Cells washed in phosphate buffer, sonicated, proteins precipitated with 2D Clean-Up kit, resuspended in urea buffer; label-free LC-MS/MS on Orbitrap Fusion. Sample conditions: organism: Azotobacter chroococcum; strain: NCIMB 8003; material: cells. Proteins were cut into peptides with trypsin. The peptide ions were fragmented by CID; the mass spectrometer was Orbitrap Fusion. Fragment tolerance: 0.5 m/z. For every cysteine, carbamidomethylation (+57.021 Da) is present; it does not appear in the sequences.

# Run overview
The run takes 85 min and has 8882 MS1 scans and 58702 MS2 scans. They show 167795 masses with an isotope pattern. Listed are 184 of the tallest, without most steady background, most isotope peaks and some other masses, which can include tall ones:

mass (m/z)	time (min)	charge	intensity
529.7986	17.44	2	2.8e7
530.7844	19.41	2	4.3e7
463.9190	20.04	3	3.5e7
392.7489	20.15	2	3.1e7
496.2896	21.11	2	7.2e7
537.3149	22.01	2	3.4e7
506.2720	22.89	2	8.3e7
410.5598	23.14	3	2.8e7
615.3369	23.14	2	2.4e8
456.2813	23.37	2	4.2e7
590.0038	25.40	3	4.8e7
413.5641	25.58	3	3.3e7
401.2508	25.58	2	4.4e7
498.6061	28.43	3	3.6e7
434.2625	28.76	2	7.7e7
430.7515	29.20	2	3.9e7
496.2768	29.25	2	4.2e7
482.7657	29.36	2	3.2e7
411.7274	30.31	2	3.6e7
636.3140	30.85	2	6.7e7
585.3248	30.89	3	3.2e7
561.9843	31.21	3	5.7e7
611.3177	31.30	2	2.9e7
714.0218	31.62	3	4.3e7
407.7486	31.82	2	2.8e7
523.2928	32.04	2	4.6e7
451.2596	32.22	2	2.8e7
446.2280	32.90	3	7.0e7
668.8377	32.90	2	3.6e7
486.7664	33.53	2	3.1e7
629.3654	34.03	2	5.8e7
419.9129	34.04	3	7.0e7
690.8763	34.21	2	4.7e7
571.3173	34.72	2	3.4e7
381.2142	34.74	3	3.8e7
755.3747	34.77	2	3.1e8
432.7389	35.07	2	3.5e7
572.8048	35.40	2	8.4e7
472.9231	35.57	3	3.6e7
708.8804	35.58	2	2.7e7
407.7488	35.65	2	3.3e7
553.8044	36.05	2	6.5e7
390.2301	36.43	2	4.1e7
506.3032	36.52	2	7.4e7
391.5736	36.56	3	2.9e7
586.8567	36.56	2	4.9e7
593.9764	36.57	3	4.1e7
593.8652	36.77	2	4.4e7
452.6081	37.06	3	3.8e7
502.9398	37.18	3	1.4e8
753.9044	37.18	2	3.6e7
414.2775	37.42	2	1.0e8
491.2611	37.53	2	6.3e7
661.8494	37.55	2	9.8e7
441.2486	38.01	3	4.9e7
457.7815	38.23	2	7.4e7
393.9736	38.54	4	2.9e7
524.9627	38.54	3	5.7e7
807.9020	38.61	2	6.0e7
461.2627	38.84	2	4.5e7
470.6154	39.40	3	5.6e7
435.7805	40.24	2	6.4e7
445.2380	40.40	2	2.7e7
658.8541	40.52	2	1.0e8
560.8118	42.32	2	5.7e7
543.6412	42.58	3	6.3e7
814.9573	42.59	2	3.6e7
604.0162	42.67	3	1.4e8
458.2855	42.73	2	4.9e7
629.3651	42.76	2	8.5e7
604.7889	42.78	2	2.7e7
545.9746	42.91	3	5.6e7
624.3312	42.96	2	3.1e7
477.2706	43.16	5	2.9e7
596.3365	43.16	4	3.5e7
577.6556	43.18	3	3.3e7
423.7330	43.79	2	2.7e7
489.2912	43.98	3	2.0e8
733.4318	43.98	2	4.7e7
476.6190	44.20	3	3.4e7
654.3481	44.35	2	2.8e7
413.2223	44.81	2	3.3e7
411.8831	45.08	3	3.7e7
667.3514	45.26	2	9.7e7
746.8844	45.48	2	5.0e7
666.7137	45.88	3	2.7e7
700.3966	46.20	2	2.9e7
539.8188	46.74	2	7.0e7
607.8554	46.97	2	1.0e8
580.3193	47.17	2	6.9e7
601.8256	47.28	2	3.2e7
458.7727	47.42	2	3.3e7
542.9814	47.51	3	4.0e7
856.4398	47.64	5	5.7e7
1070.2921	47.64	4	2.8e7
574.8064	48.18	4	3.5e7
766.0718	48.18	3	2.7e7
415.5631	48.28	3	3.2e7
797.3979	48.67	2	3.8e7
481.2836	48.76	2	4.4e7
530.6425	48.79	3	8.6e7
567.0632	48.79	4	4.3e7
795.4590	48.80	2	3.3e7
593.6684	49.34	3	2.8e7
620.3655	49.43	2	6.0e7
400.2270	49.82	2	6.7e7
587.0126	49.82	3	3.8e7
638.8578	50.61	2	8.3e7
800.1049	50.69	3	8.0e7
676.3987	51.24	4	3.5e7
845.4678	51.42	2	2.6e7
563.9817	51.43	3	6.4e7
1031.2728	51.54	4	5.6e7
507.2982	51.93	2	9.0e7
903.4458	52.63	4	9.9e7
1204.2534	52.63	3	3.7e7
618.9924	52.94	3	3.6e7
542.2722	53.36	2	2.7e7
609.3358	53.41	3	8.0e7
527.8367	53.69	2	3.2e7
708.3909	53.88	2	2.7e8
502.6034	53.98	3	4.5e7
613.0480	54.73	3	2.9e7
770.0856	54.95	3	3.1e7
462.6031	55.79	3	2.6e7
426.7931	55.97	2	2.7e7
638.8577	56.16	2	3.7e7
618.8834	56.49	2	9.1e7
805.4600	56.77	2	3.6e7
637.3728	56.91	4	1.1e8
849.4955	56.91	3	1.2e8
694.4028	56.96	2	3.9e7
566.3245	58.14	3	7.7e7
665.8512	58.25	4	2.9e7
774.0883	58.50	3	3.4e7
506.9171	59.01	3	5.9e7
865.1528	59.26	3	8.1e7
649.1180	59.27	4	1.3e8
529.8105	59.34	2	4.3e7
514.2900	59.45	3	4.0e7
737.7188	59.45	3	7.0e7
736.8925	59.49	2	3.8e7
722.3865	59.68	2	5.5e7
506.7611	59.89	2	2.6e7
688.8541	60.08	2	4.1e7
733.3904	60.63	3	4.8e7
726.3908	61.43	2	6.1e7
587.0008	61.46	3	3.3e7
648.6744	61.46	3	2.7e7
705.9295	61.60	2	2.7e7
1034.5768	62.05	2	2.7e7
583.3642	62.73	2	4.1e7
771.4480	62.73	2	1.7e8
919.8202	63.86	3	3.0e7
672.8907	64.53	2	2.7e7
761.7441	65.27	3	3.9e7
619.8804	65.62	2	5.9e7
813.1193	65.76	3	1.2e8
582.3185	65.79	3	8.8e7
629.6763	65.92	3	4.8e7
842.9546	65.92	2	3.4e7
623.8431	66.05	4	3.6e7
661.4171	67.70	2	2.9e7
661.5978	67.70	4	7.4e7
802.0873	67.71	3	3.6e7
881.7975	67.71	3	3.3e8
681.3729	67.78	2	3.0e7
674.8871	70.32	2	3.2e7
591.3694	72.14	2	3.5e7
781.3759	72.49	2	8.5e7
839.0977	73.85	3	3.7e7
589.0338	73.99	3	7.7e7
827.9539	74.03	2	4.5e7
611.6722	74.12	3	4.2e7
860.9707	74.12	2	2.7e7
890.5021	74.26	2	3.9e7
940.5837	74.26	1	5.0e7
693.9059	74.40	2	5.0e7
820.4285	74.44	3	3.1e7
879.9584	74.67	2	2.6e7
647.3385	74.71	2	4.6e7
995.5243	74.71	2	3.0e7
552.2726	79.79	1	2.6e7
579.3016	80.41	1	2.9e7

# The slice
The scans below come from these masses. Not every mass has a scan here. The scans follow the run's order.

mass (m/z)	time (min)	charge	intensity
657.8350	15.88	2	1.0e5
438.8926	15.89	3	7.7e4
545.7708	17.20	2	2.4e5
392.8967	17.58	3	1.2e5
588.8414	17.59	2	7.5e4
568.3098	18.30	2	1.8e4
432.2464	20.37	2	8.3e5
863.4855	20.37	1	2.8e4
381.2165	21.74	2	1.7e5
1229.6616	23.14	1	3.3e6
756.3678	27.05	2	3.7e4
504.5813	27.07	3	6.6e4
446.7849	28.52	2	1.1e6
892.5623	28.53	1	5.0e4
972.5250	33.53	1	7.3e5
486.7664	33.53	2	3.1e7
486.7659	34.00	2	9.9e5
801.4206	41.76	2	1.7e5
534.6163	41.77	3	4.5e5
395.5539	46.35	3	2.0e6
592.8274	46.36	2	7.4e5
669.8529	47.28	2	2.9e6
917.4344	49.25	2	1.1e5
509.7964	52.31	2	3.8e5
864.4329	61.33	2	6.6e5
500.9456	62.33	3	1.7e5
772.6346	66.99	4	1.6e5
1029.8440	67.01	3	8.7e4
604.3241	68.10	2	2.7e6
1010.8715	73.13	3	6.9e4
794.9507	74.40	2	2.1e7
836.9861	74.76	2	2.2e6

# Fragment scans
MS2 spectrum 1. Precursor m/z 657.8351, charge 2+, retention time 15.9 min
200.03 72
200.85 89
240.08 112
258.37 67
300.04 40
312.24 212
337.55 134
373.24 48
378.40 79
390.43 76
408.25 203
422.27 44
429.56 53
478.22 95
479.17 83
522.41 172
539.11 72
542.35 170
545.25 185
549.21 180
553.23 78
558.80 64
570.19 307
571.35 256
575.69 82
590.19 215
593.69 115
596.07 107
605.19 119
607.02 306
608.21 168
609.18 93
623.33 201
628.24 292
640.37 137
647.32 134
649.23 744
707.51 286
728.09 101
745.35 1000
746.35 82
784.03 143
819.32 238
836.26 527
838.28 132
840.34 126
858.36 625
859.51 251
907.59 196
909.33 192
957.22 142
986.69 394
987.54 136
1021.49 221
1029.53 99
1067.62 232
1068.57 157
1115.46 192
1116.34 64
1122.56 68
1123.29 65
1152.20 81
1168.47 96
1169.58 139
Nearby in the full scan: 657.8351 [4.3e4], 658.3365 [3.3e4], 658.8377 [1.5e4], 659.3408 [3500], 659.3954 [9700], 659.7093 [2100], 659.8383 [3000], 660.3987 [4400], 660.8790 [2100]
Proposed peptides:
* AQEKLHEACTK (almost certain)
Fragment ions: b2 200.03, b3-NH3 312.24, y6²⁺ 373.24, y3 408.25, b5-NH3 553.23, b5 570.19, p-H2O²⁺ 649.23, b6 707.51, y6 745.35, y6 M+1 746.35, b7 836.26, y7-H2O 840.34, y7 858.36, y7 M+1 859.51, b8 907.59, y8 986.69, y8 M+1 987.54, b9 1067.62, b9 M+1 1068.57, y9 1115.46, y9 M+1 1116.34, b10 1168.47

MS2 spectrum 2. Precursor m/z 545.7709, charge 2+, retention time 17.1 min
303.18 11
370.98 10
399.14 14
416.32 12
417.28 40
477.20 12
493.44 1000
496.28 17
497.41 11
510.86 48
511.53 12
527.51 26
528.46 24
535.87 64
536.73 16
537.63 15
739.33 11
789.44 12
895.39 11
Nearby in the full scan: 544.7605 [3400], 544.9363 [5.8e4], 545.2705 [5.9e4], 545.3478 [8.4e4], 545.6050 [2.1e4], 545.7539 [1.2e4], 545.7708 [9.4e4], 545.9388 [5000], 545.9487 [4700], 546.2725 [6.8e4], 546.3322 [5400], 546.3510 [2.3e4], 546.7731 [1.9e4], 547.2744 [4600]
Proposed peptides: unknown

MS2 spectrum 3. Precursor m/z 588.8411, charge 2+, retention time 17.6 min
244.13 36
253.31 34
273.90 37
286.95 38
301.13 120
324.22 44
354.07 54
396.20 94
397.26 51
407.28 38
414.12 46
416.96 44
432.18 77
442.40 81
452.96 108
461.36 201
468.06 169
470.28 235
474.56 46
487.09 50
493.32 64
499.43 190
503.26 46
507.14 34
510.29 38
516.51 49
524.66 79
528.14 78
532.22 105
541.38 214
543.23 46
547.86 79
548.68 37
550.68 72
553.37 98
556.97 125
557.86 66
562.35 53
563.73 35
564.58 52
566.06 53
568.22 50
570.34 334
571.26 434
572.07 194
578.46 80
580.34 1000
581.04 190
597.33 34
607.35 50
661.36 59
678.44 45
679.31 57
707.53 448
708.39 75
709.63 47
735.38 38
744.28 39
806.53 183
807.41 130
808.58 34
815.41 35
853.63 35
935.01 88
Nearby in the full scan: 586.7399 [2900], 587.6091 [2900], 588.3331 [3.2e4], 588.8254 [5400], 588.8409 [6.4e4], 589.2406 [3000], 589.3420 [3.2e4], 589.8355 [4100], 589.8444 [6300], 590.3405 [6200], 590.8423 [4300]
Proposed peptides:
* NGAKVHAGPAVR (almost certain)
Fragment ions: y4 442.40, y9²⁺ 468.06, b5 470.28, y5 499.43, y11²⁺ 532.22, y6-NH3 553.37, y6 570.34, b6 607.35, b7-NH3 661.36, b7 678.44, y7 707.53, y7 M+1 708.39, y8 806.53

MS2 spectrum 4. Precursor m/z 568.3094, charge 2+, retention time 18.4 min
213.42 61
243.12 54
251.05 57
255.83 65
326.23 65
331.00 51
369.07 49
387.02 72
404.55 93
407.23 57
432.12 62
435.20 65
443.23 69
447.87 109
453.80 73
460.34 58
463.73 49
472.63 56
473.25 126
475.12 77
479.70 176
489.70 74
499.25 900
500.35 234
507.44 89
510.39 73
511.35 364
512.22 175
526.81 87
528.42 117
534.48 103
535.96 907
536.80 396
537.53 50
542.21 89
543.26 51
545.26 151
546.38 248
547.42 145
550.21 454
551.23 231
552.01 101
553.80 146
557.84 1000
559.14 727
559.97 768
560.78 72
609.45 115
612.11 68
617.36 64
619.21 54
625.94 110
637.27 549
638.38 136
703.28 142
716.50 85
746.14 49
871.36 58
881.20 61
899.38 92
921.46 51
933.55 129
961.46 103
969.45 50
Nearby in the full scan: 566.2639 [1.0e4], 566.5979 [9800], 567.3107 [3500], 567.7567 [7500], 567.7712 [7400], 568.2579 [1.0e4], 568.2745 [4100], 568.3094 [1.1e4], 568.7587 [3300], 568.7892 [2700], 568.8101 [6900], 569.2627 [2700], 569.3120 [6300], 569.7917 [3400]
Proposed peptides:
* LHSPSDPARR (about even)
Fragment ions: b2 251.05, a4 407.23, b4 435.20, y8²⁺ 443.23, y4 499.25, y4 M+1 500.35, p-H2O²⁺ 559.14, b6-H2O 619.21, b6 637.27, b6 M+1 638.38, b9 961.46

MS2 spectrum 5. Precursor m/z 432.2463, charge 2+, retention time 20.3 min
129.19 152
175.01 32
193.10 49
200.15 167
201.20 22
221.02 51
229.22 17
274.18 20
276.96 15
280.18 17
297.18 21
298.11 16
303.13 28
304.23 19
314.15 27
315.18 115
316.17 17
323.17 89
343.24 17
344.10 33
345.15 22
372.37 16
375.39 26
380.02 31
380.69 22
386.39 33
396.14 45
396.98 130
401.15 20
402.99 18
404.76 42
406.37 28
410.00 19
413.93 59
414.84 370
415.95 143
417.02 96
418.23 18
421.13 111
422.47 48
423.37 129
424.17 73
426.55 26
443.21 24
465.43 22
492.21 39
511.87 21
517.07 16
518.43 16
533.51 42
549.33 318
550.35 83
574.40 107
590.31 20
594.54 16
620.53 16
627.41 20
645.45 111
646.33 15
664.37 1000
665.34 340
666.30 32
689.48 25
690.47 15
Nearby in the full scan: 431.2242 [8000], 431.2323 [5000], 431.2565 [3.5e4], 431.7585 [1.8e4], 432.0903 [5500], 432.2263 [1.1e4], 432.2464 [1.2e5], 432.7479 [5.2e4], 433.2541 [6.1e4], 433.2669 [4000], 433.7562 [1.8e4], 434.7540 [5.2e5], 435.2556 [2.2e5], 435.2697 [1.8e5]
Proposed peptides:
* AKDGAFVR (almost certain)
Fragment ions: y1 175.01, b2 200.15, b3-H2O 297.18, b3 315.18, y7²⁺ 396.98, y3 421.13, p-H2O²⁺ 423.37, b5 443.21, y4 492.21, y5 549.33, y5 M+1 550.35, b6 590.31, y6 664.37, y6 M+1 665.34, b7 689.48

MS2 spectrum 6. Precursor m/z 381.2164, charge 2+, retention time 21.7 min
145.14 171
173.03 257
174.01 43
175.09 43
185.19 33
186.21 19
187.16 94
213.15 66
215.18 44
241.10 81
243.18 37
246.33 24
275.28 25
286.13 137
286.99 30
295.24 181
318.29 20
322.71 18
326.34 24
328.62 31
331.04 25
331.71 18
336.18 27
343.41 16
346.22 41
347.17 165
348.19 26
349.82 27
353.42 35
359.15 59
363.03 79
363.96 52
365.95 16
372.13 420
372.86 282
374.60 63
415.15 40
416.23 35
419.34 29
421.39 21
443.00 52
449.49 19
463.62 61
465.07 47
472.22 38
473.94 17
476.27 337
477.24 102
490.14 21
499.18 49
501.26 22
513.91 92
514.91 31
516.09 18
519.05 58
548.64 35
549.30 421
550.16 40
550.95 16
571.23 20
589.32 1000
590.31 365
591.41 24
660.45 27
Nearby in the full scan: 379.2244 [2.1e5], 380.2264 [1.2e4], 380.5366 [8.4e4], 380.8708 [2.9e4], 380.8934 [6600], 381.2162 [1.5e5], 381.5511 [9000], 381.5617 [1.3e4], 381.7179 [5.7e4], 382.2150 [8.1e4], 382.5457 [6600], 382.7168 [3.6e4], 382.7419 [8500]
Proposed peptides:
* TAIETAR (about even)
* TALETAR (about even)
The sequence fits with Ile and with Leu.
Fragment ions (top candidate): a2 145.14, b2 173.03, y1 175.09, b3 286.13, y5²⁺ 295.24, y3 347.17, p-H2O²⁺ 372.13, b4 415.15, y4 476.27, y4 M+1 477.24, y5 589.32, y5 M+1 590.31

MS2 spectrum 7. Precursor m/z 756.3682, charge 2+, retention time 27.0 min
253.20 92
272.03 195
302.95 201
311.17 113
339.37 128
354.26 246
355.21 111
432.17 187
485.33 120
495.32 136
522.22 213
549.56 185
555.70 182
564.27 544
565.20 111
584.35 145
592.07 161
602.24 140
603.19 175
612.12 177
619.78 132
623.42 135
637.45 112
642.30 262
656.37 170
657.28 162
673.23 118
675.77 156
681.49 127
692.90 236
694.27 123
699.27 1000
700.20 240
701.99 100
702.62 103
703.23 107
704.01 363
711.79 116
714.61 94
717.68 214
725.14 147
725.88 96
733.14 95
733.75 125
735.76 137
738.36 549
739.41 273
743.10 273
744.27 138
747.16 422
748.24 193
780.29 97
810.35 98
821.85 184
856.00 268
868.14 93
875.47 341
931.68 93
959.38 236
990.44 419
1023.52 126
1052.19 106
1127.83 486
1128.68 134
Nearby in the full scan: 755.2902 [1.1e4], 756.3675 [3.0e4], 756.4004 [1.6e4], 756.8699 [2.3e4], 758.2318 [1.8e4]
Proposed peptides:
* AEALHDDSQIEQR (almost certain)
Fragment ions: b3 272.03, y2 302.95, y3 432.17, b5 522.22, y9²⁺ 564.27, b6 637.45, y11²⁺ or y5-NH3 656.37, y5 673.23, p-H2O²⁺ 747.16, y7 875.47, y8 990.44, y9 1127.83, y9 M+1 1128.68

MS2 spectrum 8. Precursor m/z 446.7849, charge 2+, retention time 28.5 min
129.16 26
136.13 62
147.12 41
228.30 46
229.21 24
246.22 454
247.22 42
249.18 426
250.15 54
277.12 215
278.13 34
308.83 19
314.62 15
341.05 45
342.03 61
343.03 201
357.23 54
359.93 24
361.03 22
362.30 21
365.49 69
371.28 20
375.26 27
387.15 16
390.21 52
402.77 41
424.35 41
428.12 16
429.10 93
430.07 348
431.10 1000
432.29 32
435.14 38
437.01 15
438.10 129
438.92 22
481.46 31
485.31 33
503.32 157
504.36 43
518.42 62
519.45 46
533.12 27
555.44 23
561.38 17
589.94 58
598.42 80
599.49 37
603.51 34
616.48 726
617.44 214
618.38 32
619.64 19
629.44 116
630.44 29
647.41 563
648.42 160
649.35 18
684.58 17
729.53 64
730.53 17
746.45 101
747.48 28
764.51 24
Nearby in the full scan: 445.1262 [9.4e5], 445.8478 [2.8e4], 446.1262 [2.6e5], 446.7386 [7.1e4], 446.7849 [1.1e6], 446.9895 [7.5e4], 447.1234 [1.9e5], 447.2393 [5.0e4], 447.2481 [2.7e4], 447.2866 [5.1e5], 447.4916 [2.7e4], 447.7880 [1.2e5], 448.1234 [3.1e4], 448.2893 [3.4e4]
Proposed peptides:
* YLIKEVK (almost certain)
Fragment ions: y1-H2O 129.16, y1 147.12, y2-H2O 228.30, y2 246.22, a2 249.18, b2 277.12, y3-H2O 357.23, a3 362.30, y3 375.26, b3 390.21, p-H2O²⁺ 438.10, y4-H2O 485.31, y4 503.32, y4 M+1 504.36, b4 518.42, y5-H2O 598.42, y5 616.48, y5 M+1 617.44, b5-H2O 629.44, b5 647.41, b5 M+1 648.42, b6 746.45, b6 M+1 747.48

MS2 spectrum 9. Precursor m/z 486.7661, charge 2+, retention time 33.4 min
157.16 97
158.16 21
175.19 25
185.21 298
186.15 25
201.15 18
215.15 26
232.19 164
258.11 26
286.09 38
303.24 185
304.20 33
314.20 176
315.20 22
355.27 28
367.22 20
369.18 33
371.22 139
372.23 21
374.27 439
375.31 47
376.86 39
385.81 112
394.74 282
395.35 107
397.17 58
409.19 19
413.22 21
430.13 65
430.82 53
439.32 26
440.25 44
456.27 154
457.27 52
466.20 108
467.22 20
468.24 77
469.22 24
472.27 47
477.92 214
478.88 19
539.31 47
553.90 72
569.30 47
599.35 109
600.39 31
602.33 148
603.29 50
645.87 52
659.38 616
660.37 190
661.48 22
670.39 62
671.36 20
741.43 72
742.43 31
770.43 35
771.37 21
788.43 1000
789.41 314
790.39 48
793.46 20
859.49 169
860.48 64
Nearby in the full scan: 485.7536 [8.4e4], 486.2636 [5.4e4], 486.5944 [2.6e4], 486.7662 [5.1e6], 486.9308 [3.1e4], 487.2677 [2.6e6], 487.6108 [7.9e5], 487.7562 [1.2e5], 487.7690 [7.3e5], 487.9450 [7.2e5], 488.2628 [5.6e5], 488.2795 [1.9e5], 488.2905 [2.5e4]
Proposed peptides:
* IAEGLDAAGR (almost certain)
Fragment ions: a2 or y1-H2O 157.16, y1 175.19, b2 185.21, y2-NH3 215.15, y2 232.19, y3 303.24, b3 314.20, b4 371.22, b4 M+1 372.23, y4 374.27, y4 M+1 375.31, y8-H2O²⁺ 385.81, y8²⁺ 394.74, y5-NH3 472.27, p-H2O²⁺ 477.92, b6 599.35, b6 M+1 600.39, y6 602.33, y6 M+1 603.29, y7 659.38, y7 M+1 660.37, b7 670.39, b7 M+1 671.36, b8 741.43, b8 M+1 742.43, y8 788.43, y8 M+1 789.41, y9 859.49, y9 M+1 860.48

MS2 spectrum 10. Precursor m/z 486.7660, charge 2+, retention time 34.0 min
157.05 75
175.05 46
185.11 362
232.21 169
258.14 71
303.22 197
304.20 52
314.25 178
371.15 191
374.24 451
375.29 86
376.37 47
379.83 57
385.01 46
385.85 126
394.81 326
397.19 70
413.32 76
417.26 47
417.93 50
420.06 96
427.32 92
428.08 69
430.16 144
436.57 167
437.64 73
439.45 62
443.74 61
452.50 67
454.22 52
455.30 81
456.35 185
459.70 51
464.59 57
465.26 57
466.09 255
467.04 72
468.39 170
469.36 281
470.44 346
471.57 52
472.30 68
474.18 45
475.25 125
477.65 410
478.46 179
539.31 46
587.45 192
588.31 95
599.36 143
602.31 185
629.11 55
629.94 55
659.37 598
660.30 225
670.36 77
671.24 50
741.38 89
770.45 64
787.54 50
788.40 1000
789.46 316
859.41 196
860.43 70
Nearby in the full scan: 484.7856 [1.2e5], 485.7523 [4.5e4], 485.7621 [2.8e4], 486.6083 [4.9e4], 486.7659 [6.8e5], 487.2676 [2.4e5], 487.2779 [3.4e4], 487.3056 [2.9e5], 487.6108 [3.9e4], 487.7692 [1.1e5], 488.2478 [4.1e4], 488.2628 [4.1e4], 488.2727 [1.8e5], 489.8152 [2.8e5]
Same precursor as scan 9. Shared peaks include scan 9's y2, y3, y4, y6, y7, y8, y8²⁺ and y9.
Proposed peptides:
* IAEGLDAAGR (almost certain)
Fragment ions: y1 175.05, b2 185.11, y2 232.21, y3 303.22, b3 314.25, b4 371.15, y4 374.24, y4 M+1 375.29, y8-H2O²⁺ 385.85, y8²⁺ 394.81, y9²⁺ 430.16, a5 456.35, y5-NH3 472.30, p-H2O²⁺ 477.65, b6 599.36, y6 602.31, y7 659.37, y7 M+1 660.30, b7 670.36, b8 741.38, y8 788.40, y8 M+1 789.46, y9 859.41, y9 M+1 860.43

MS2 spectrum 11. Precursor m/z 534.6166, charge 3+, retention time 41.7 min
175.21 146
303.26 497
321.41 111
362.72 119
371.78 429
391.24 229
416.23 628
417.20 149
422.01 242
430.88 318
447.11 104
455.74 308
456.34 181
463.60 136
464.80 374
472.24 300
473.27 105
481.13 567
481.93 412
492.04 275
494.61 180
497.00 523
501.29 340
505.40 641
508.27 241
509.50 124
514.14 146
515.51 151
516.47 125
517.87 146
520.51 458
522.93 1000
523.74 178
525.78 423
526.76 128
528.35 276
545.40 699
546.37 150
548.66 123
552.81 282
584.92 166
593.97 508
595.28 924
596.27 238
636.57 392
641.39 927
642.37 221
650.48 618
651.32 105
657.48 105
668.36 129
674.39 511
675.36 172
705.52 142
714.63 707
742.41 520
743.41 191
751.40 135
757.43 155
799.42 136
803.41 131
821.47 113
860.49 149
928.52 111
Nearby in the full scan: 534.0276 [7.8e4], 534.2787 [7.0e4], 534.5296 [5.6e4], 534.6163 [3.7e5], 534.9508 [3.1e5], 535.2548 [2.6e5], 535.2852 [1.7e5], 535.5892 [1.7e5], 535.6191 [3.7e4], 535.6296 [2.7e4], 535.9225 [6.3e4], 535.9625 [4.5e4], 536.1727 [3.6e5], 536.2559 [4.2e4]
Proposed peptides:
* REELLTGEEELQR (almost certain)
Fragment ions: y1 175.21, y2 303.26, b5²⁺ 321.41, b6-H2O²⁺ 362.72, b6²⁺ 371.78, b7-H2O²⁺ 391.24, y3 416.23, y3 M+1 417.20, y7²⁺ 430.88, b8²⁺ 464.80, y8²⁺ 481.13, b4 528.35, y4 545.40, y4 M+1 546.37, b10-H2O²⁺ 584.92, b10²⁺ 593.97, b5 641.39, b5 M+1 642.37, b11²⁺ 650.48, y5 674.39, y5 M+1 675.36, b12-H2O²⁺ 705.52, b12²⁺ 714.63, b6 742.41, b6 M+1 743.41, b7 799.42, y6 803.41, y7 860.49, b8 928.52

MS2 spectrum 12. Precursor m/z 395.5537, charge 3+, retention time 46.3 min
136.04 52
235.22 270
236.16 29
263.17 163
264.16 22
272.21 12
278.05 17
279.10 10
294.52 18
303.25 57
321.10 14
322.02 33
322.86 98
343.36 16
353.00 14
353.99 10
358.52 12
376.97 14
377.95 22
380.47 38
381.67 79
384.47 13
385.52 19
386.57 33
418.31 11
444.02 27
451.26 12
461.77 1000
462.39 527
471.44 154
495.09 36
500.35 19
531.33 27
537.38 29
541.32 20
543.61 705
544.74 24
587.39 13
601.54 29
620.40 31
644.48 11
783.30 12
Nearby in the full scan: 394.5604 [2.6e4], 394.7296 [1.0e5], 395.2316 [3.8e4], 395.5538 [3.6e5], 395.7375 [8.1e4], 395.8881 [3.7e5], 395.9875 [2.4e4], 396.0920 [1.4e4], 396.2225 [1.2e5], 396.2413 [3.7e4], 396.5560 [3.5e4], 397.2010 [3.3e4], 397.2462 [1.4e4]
Proposed peptides:
* VYYDLLDKR (almost certain)
Fragment ions: imm(Y) 136.04, a2 235.22, b2 263.17, y2 303.25, y5²⁺ 322.86, y6²⁺ 380.47, y7²⁺ 461.77, y4 531.33, b4 541.32, y8²⁺ 543.61

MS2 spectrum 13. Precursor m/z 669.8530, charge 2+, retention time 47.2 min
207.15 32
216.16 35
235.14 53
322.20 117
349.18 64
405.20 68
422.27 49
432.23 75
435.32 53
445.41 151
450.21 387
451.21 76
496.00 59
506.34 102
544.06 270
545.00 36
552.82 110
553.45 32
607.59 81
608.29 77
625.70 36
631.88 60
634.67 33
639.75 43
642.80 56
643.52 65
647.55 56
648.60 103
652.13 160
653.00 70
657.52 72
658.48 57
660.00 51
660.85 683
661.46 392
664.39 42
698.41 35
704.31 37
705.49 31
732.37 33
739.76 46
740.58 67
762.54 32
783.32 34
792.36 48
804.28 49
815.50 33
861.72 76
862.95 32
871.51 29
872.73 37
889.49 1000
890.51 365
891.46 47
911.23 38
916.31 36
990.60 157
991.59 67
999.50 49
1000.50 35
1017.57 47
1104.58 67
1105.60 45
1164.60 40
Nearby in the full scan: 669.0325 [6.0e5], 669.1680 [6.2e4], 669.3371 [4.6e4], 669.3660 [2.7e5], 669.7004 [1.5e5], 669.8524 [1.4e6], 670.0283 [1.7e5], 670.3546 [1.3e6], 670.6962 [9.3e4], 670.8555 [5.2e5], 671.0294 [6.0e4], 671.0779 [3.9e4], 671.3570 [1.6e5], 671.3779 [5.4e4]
Proposed peptides:
* AYNTPQGTAIFR (almost certain)
Fragment ions: a2 207.15, b2 235.14, y2 322.20, b3 349.18, a4 422.27, b4-H2O 432.23, y3 435.32, y8²⁺ 445.41, b4 450.21, b4 M+1 451.21, y4 506.34, y10-H2O²⁺ 544.06, y10²⁺ 552.82, p-H2O²⁺ 660.85, y6 664.39, a7 704.31, b7 732.37, y7 792.36, y8-H2O 871.51, y8 889.49, y8 M+1 890.51, y9 990.60, y9 M+1 991.59, b10-H2O 999.50, b10 1017.57, y10 1104.58, y10 M+1 1105.60, b11 1164.60

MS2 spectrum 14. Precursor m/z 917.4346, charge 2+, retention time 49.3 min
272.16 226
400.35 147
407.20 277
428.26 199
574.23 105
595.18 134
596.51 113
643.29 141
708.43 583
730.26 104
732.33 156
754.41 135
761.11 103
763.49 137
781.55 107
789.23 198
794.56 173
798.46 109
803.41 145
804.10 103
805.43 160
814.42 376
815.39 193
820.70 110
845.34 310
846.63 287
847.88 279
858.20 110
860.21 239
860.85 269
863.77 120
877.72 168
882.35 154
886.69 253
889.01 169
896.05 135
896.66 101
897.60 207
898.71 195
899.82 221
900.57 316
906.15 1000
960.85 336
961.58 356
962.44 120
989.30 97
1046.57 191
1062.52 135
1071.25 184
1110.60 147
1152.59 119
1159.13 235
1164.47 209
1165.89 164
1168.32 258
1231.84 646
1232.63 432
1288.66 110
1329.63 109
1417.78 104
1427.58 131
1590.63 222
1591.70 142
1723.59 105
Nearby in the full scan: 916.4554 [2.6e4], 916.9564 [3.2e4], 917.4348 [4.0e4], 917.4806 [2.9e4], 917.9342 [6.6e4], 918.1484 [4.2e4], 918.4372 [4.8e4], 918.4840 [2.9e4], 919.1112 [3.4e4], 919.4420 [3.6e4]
Proposed peptides:
* ELESSENAEDQLLNDK (more likely than not)
* DM[+15.9949]GDPTQKFEYVYPK (less likely)
Different peptides fit this precursor.
Fragment ions (top candidate): y6 730.26, a7 761.11, b7 789.23, y7 845.34, b8 860.21, b9 989.30, y11 1288.66

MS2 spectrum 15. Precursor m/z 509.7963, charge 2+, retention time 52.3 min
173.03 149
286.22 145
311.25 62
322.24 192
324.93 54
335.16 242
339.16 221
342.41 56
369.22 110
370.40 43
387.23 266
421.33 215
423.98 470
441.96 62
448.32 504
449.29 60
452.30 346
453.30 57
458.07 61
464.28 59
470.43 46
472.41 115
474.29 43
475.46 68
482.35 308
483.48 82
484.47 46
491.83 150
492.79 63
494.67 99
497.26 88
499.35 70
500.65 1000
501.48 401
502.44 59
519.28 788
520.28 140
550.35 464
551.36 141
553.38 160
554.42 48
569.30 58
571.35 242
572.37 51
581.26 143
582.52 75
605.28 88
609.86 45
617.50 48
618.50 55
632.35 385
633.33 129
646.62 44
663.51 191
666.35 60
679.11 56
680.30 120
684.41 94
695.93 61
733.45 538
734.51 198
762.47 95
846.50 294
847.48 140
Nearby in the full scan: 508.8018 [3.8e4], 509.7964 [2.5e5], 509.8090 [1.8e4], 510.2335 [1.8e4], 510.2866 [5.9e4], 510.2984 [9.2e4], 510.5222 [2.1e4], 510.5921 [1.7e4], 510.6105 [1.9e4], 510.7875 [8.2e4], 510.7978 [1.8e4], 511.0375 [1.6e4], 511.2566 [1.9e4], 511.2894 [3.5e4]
Proposed peptides:
* TALTLALCR (almost certain)
Fragment ions: b2 173.03, b3 286.22, y2 335.16, b4-H2O 369.22, b4 387.23, y7²⁺ 423.98, y3 448.32, y3 M+1 449.29, b5-H2O 482.35, b5-H2O M+1 483.48, p-H2O²⁺ 500.65, y4 519.28, y4 M+1 520.28, b6-H2O 553.38, b6-H2O M+1 554.42, b6 571.35, b6 M+1 572.37, y5 632.35, y5 M+1 633.33, b7-H2O 666.35, b7 684.41, y6 733.45, y6 M+1 734.51, y7 846.50, y7 M+1 847.48

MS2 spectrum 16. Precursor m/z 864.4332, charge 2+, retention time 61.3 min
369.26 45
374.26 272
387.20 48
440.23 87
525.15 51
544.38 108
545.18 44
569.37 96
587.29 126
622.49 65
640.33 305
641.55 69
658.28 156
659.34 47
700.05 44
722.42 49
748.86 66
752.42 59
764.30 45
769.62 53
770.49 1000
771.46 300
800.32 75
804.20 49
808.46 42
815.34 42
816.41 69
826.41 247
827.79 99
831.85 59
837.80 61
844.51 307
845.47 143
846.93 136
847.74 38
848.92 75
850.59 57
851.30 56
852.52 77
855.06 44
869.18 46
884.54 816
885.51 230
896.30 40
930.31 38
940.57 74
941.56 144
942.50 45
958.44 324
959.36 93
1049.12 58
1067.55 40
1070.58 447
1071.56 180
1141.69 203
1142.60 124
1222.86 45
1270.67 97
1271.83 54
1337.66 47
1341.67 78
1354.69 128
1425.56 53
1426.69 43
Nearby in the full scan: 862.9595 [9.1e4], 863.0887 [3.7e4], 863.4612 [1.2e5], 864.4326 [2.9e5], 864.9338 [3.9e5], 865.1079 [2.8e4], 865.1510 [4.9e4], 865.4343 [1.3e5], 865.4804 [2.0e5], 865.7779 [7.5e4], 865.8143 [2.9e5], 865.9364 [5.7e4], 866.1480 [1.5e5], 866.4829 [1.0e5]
Proposed peptides:
* SLDAAEAWNPEGIAQR (almost certain)
Fragment ions: b4-H2O 369.26, y3 374.26, b4 387.20, b5-H2O 440.23, y5 544.38, y5 M+1 545.18, b6-H2O 569.37, b6 587.29, b7-H2O 640.33, b7 658.28, b7 M+1 659.34, y7-H2O 752.42, y7 770.49, y7 M+1 771.46, a8 816.41, b8-H2O 826.41, b8 844.51, b8 M+1 845.47, y8 884.54, y8 M+1 885.51, b9-H2O 940.57, b9-NH3 941.56, b9-NH3 M+1 942.50, b9 958.44, b9 M+1 959.36, y9 1070.58, y9 M+1 1071.56, y10 1141.69, y10 M+1 1142.60, y11 1270.67, y11 M+1 1271.83, b13-NH3 1337.66, y12 1341.67, b13 1354.69

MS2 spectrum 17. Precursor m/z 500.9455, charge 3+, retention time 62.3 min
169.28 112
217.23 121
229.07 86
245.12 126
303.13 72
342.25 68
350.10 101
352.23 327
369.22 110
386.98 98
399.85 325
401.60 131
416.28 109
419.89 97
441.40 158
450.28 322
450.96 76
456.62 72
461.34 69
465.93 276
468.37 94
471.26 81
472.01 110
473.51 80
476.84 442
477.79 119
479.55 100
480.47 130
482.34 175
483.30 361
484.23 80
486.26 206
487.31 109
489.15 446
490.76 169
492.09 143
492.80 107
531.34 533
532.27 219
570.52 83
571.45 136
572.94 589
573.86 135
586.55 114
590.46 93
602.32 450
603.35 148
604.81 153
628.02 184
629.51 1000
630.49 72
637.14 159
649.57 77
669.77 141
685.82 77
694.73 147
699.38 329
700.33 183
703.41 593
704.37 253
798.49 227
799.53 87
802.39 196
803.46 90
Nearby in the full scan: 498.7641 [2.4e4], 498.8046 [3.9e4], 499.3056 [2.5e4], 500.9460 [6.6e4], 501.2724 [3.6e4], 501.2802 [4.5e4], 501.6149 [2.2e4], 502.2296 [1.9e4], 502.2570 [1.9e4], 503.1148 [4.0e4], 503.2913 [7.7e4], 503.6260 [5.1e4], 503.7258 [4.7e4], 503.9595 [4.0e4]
Proposed peptides:
* LDSALAQVTADIQR (almost certain)
Fragment ions: b2 229.07, y2 303.13, y6²⁺ 352.23, b4-H2O 369.22, b8²⁺ 399.85, y3 416.28, b9-H2O²⁺ 441.40, b9²⁺ 450.28, y8²⁺ 465.93, b10-H2O²⁺ 476.84, b10²⁺ 486.26, y4 531.34, y4 M+1 532.27, y5 602.32, y5 M+1 603.35, y12²⁺ 637.14, y13²⁺ 694.73, b7 699.38, b7 M+1 700.33, y6 703.41, y6 M+1 704.37, b8 798.49, b8 M+1 799.53, y7 802.39, y7 M+1 803.46

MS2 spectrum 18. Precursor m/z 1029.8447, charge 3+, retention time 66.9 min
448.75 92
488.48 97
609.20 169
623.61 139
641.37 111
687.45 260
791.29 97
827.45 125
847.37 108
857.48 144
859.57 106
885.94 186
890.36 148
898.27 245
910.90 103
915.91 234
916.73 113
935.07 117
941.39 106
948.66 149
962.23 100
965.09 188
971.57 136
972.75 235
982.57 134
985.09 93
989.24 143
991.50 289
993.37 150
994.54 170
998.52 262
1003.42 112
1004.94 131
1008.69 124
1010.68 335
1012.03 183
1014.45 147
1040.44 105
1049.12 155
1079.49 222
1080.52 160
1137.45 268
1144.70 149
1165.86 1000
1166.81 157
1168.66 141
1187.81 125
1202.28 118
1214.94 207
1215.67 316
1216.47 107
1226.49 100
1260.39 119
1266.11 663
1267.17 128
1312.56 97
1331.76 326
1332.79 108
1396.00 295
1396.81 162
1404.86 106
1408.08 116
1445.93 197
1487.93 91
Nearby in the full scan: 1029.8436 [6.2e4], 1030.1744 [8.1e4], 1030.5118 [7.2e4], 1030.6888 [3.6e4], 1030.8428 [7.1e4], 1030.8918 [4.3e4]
Proposed peptides:
* TPVEMTVGDDTFTAFTWERTDKAEALR (highly likely)
Fragment ions: y4 488.48, b6-H2O 641.37, y6 687.45, y14²⁺ 847.37, b16²⁺ 857.48, y15²⁺ 898.27, y16²⁺ 971.57, y18²⁺ 1079.49, y19²⁺ 1137.45, y20²⁺ 1165.86, y22²⁺ 1266.11, y24²⁺ 1396.00

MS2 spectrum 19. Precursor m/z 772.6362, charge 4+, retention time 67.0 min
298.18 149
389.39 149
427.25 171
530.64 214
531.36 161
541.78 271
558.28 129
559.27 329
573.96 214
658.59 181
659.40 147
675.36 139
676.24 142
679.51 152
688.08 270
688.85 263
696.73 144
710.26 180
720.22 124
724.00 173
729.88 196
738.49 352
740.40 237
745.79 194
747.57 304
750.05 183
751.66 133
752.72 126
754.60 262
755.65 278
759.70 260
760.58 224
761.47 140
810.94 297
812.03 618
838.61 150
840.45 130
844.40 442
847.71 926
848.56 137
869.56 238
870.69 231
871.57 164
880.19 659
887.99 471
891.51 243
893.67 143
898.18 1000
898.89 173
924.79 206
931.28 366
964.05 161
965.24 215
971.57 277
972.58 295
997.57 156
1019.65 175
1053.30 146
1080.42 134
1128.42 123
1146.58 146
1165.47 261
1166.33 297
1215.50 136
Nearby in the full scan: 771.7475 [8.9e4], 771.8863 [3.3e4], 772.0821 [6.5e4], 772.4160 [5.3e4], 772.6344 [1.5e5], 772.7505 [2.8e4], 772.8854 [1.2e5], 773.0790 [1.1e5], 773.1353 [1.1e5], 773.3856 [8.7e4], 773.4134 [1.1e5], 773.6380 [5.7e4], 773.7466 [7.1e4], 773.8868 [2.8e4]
The same neutral mass as scan 18, in a different charge state and at about the same time. Shared peaks include that scan's y14²⁺, y15²⁺, y16²⁺ and y20²⁺.
Proposed peptides:
* TPVEMTVGDDTFTAFTWERTDKAEALR (almost certain)
Fragment ions: b3 298.18, b4 427.25, y13³⁺ 541.78, b5 558.28, y5 559.27, y11²⁺ 688.08, y18³⁺ 720.22, y12²⁺ 738.49, b7-H2O 740.40, y13²⁺ 812.03, y22³⁺ 844.40, y14²⁺ 847.71, y23³⁺ 887.99, y15²⁺ 898.18, y25³⁺ 964.05, y16²⁺ 971.57, b11 1146.58, y20²⁺ 1165.47

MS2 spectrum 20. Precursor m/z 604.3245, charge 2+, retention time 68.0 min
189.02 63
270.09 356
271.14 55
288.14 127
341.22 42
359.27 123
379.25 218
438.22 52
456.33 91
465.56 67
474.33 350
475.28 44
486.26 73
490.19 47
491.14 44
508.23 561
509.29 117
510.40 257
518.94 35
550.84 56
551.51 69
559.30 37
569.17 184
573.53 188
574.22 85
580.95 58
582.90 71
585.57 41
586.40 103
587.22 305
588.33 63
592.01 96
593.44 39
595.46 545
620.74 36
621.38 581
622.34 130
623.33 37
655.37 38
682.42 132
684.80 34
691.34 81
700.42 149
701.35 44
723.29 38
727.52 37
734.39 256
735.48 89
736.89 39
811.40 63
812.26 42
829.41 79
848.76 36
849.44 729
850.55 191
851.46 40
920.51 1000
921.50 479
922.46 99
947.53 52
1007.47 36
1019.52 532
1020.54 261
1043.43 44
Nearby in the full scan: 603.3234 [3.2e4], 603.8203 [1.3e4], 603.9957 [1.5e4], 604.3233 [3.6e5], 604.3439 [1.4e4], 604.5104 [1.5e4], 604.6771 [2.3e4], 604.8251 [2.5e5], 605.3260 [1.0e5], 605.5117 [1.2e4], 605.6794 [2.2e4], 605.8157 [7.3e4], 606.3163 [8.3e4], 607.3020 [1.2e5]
Proposed peptides:
* TSVADIIETMK (almost certain)
Fragment ions: b2 189.02, b3-H2O 270.09, b3 288.14, b4-H2O 341.22, b4 359.27, y3 379.25, b5 474.33, b5 M+1 475.28, y4-H2O 490.19, y4 508.23, y4 M+1 509.29, y9²⁺ 510.40, a6 559.30, b6 587.22, b6 M+1 588.33, p-H2O²⁺ 595.46, y5 621.38, y5 M+1 622.34, b7-H2O 682.42, b7 700.42, b7 M+1 701.35, y6 734.39, y6 M+1 735.48, b8-H2O 811.40, b8-H2O M+1 812.26, b8 829.41, y7 849.44, y7 M+1 850.55, y8 920.51, y8 M+1 921.50, y9 1019.52, y9 M+1 1020.54, b10-H2O 1043.43

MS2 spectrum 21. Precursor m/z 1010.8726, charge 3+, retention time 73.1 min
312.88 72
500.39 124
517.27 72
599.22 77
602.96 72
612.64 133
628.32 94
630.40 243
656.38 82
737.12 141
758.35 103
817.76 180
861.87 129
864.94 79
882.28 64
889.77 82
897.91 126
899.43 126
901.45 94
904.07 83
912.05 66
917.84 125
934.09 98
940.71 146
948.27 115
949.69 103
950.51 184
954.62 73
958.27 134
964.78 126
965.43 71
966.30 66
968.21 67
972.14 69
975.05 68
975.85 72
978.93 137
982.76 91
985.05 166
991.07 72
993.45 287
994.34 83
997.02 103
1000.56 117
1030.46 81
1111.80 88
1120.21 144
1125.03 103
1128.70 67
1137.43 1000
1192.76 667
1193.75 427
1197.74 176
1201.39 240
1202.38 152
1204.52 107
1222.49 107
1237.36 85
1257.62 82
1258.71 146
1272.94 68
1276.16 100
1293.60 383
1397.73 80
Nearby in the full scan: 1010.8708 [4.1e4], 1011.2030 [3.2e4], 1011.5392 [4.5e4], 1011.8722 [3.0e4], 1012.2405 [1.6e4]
Proposed peptides:
* FGLQAIQPLNDAEPVEIRYPVESYPGK (highly likely)
Fragment ions: b5 517.27, b6 630.40, b7 758.35, y14²⁺ 817.76, b16²⁺ 861.87, y15²⁺ 882.28, y16²⁺ 917.84, b9-H2O 950.51, y17²⁺ 975.05, b18²⁺ 997.02, y20²⁺ 1137.43, b11 1197.74, y21²⁺ 1201.39, y22²⁺ 1257.62, y23²⁺ 1293.60, b13 1397.73

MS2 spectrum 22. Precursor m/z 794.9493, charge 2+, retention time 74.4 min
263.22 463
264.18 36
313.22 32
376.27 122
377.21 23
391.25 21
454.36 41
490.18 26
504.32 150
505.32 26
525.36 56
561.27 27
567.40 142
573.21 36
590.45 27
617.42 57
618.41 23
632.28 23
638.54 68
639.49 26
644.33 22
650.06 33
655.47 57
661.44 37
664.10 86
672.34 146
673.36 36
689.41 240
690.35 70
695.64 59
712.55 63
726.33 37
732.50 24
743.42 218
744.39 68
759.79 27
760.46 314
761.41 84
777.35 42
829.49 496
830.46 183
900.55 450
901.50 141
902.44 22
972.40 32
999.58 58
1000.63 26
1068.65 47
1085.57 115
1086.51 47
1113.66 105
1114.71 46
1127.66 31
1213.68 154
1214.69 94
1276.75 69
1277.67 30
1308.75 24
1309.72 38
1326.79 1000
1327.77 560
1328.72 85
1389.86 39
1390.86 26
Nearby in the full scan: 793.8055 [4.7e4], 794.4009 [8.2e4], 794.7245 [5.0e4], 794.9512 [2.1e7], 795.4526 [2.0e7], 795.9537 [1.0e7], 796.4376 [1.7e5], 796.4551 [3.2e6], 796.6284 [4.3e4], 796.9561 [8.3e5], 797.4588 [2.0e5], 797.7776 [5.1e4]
Proposed peptides:
* AQLYNVAPDLKLPF (almost certain)
Fragment ions: y2 263.22, b3 313.22, y3 376.27, y3 M+1 377.21, y4 504.32, y4 M+1 505.32, b5-NH3 573.21, b5 590.45, y5 617.42, y5 M+1 618.41, a6 661.44, b12²⁺ 664.10, b6-NH3 672.34, b6-NH3 M+1 673.36, b6 689.41, b6 M+1 690.35, y6 732.50, b7-NH3 743.42, b7-NH3 M+1 744.39, b7 760.46, b7 M+1 761.41, y7 829.49, y7 M+1 830.46, y8 900.55, y8 M+1 901.50, b9 972.40, y9 999.58, y9 M+1 1000.63, b10-NH3 1068.65, b10 1085.57, b10 M+1 1086.51, y10 1113.66, y10 M+1 1114.71, b11 1213.68, b11 M+1 1214.69, y11 1276.75, y11 M+1 1277.67, b12-H2O 1308.75, b12-NH3 1309.72, b12 1326.79, b12 M+1 1327.77, y12 1389.86, y12 M+1 1390.86

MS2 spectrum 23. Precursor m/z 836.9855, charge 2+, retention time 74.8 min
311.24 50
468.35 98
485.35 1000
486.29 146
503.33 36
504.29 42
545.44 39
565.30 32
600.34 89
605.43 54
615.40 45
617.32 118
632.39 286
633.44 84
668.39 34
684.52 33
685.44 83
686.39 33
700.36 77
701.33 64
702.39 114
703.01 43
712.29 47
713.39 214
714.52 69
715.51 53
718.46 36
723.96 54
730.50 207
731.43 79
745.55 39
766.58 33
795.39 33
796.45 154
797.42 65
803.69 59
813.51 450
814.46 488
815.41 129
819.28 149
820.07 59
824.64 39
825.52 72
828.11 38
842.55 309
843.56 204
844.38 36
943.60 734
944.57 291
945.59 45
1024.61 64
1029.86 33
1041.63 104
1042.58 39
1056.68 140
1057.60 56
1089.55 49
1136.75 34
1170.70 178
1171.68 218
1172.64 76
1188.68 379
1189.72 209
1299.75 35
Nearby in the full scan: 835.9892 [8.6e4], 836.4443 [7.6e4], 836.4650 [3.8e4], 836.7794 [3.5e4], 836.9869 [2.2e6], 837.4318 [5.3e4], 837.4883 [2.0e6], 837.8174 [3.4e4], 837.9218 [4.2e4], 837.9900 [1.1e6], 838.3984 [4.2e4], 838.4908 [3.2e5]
Proposed peptides:
* ILFENLTPLFPNVR (almost certain)
Fragment ions: y4-NH3 468.35, y4 485.35, y4 M+1 486.29, b4 503.33, b5-NH3 600.34, y5-NH3 615.40, b5 617.32, y5 632.39, y5 M+1 633.44, a6 702.39, b6-NH3 713.39, b6-NH3 M+1 714.52, y12²⁺ 723.96, b6 730.50, b6 M+1 731.43, y6 745.55, b7-H2O 813.51, b7-NH3 814.46, b7-NH3 M+1 815.41, y7-NH3 825.52, p-H2O²⁺ 828.11, y7 842.55, y7 M+1 843.56, y8 943.60, y8 M+1 944.57, b9-NH3 1024.61, b9 1041.63, b9 M+1 1042.58, y9 1056.68, y9 M+1 1057.60, y10 1170.70, b10-NH3 1171.68, b10-NH3 M+1 1172.64, b10 1188.68, b10 M+1 1189.72, y11 1299.75

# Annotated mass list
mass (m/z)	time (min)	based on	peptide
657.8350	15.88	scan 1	AQEKLHEACTK
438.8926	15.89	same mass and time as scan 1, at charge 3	AQEKLHEACTK
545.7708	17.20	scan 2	unlabelled
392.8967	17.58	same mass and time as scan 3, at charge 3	NGAKVHAGPAVR
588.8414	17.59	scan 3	NGAKVHAGPAVR
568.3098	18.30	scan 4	LHSPSDPARR (only a guess)
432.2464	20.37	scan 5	AKDGAFVR
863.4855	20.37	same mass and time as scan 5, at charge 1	AKDGAFVR
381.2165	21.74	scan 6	TAIETAR (I or L uncertain)
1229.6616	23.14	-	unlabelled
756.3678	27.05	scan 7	AEALHDDSQIEQR
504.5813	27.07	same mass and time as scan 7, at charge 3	AEALHDDSQIEQR
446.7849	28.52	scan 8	YLIKEVK
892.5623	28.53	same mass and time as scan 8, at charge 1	YLIKEVK
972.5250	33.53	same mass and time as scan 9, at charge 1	IAEGLDAAGR
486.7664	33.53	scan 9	IAEGLDAAGR
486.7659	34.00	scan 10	IAEGLDAAGR
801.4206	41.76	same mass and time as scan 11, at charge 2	REELLTGEEELQR
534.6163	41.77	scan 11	REELLTGEEELQR
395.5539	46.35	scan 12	VYYDLLDKR
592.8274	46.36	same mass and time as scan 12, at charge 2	VYYDLLDKR
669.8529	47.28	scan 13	AYNTPQGTAIFR
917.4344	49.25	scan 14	ELESSENAEDQLLNDK (uncertain)
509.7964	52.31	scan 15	TALTLALCR
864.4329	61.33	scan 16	SLDAAEAWNPEGIAQR
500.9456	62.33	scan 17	LDSALAQVTADIQR
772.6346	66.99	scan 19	TPVEMTVGDDTFTAFTWERTDKAEALR
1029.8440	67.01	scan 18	TPVEMTVGDDTFTAFTWERTDKAEALR
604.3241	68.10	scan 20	TSVADIIETMK
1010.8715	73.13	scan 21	FGLQAIQPLNDAEPVEIRYPVESYPGK
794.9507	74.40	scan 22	AQLYNVAPDLKLPF
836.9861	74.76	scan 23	ILFENLTPLFPNVR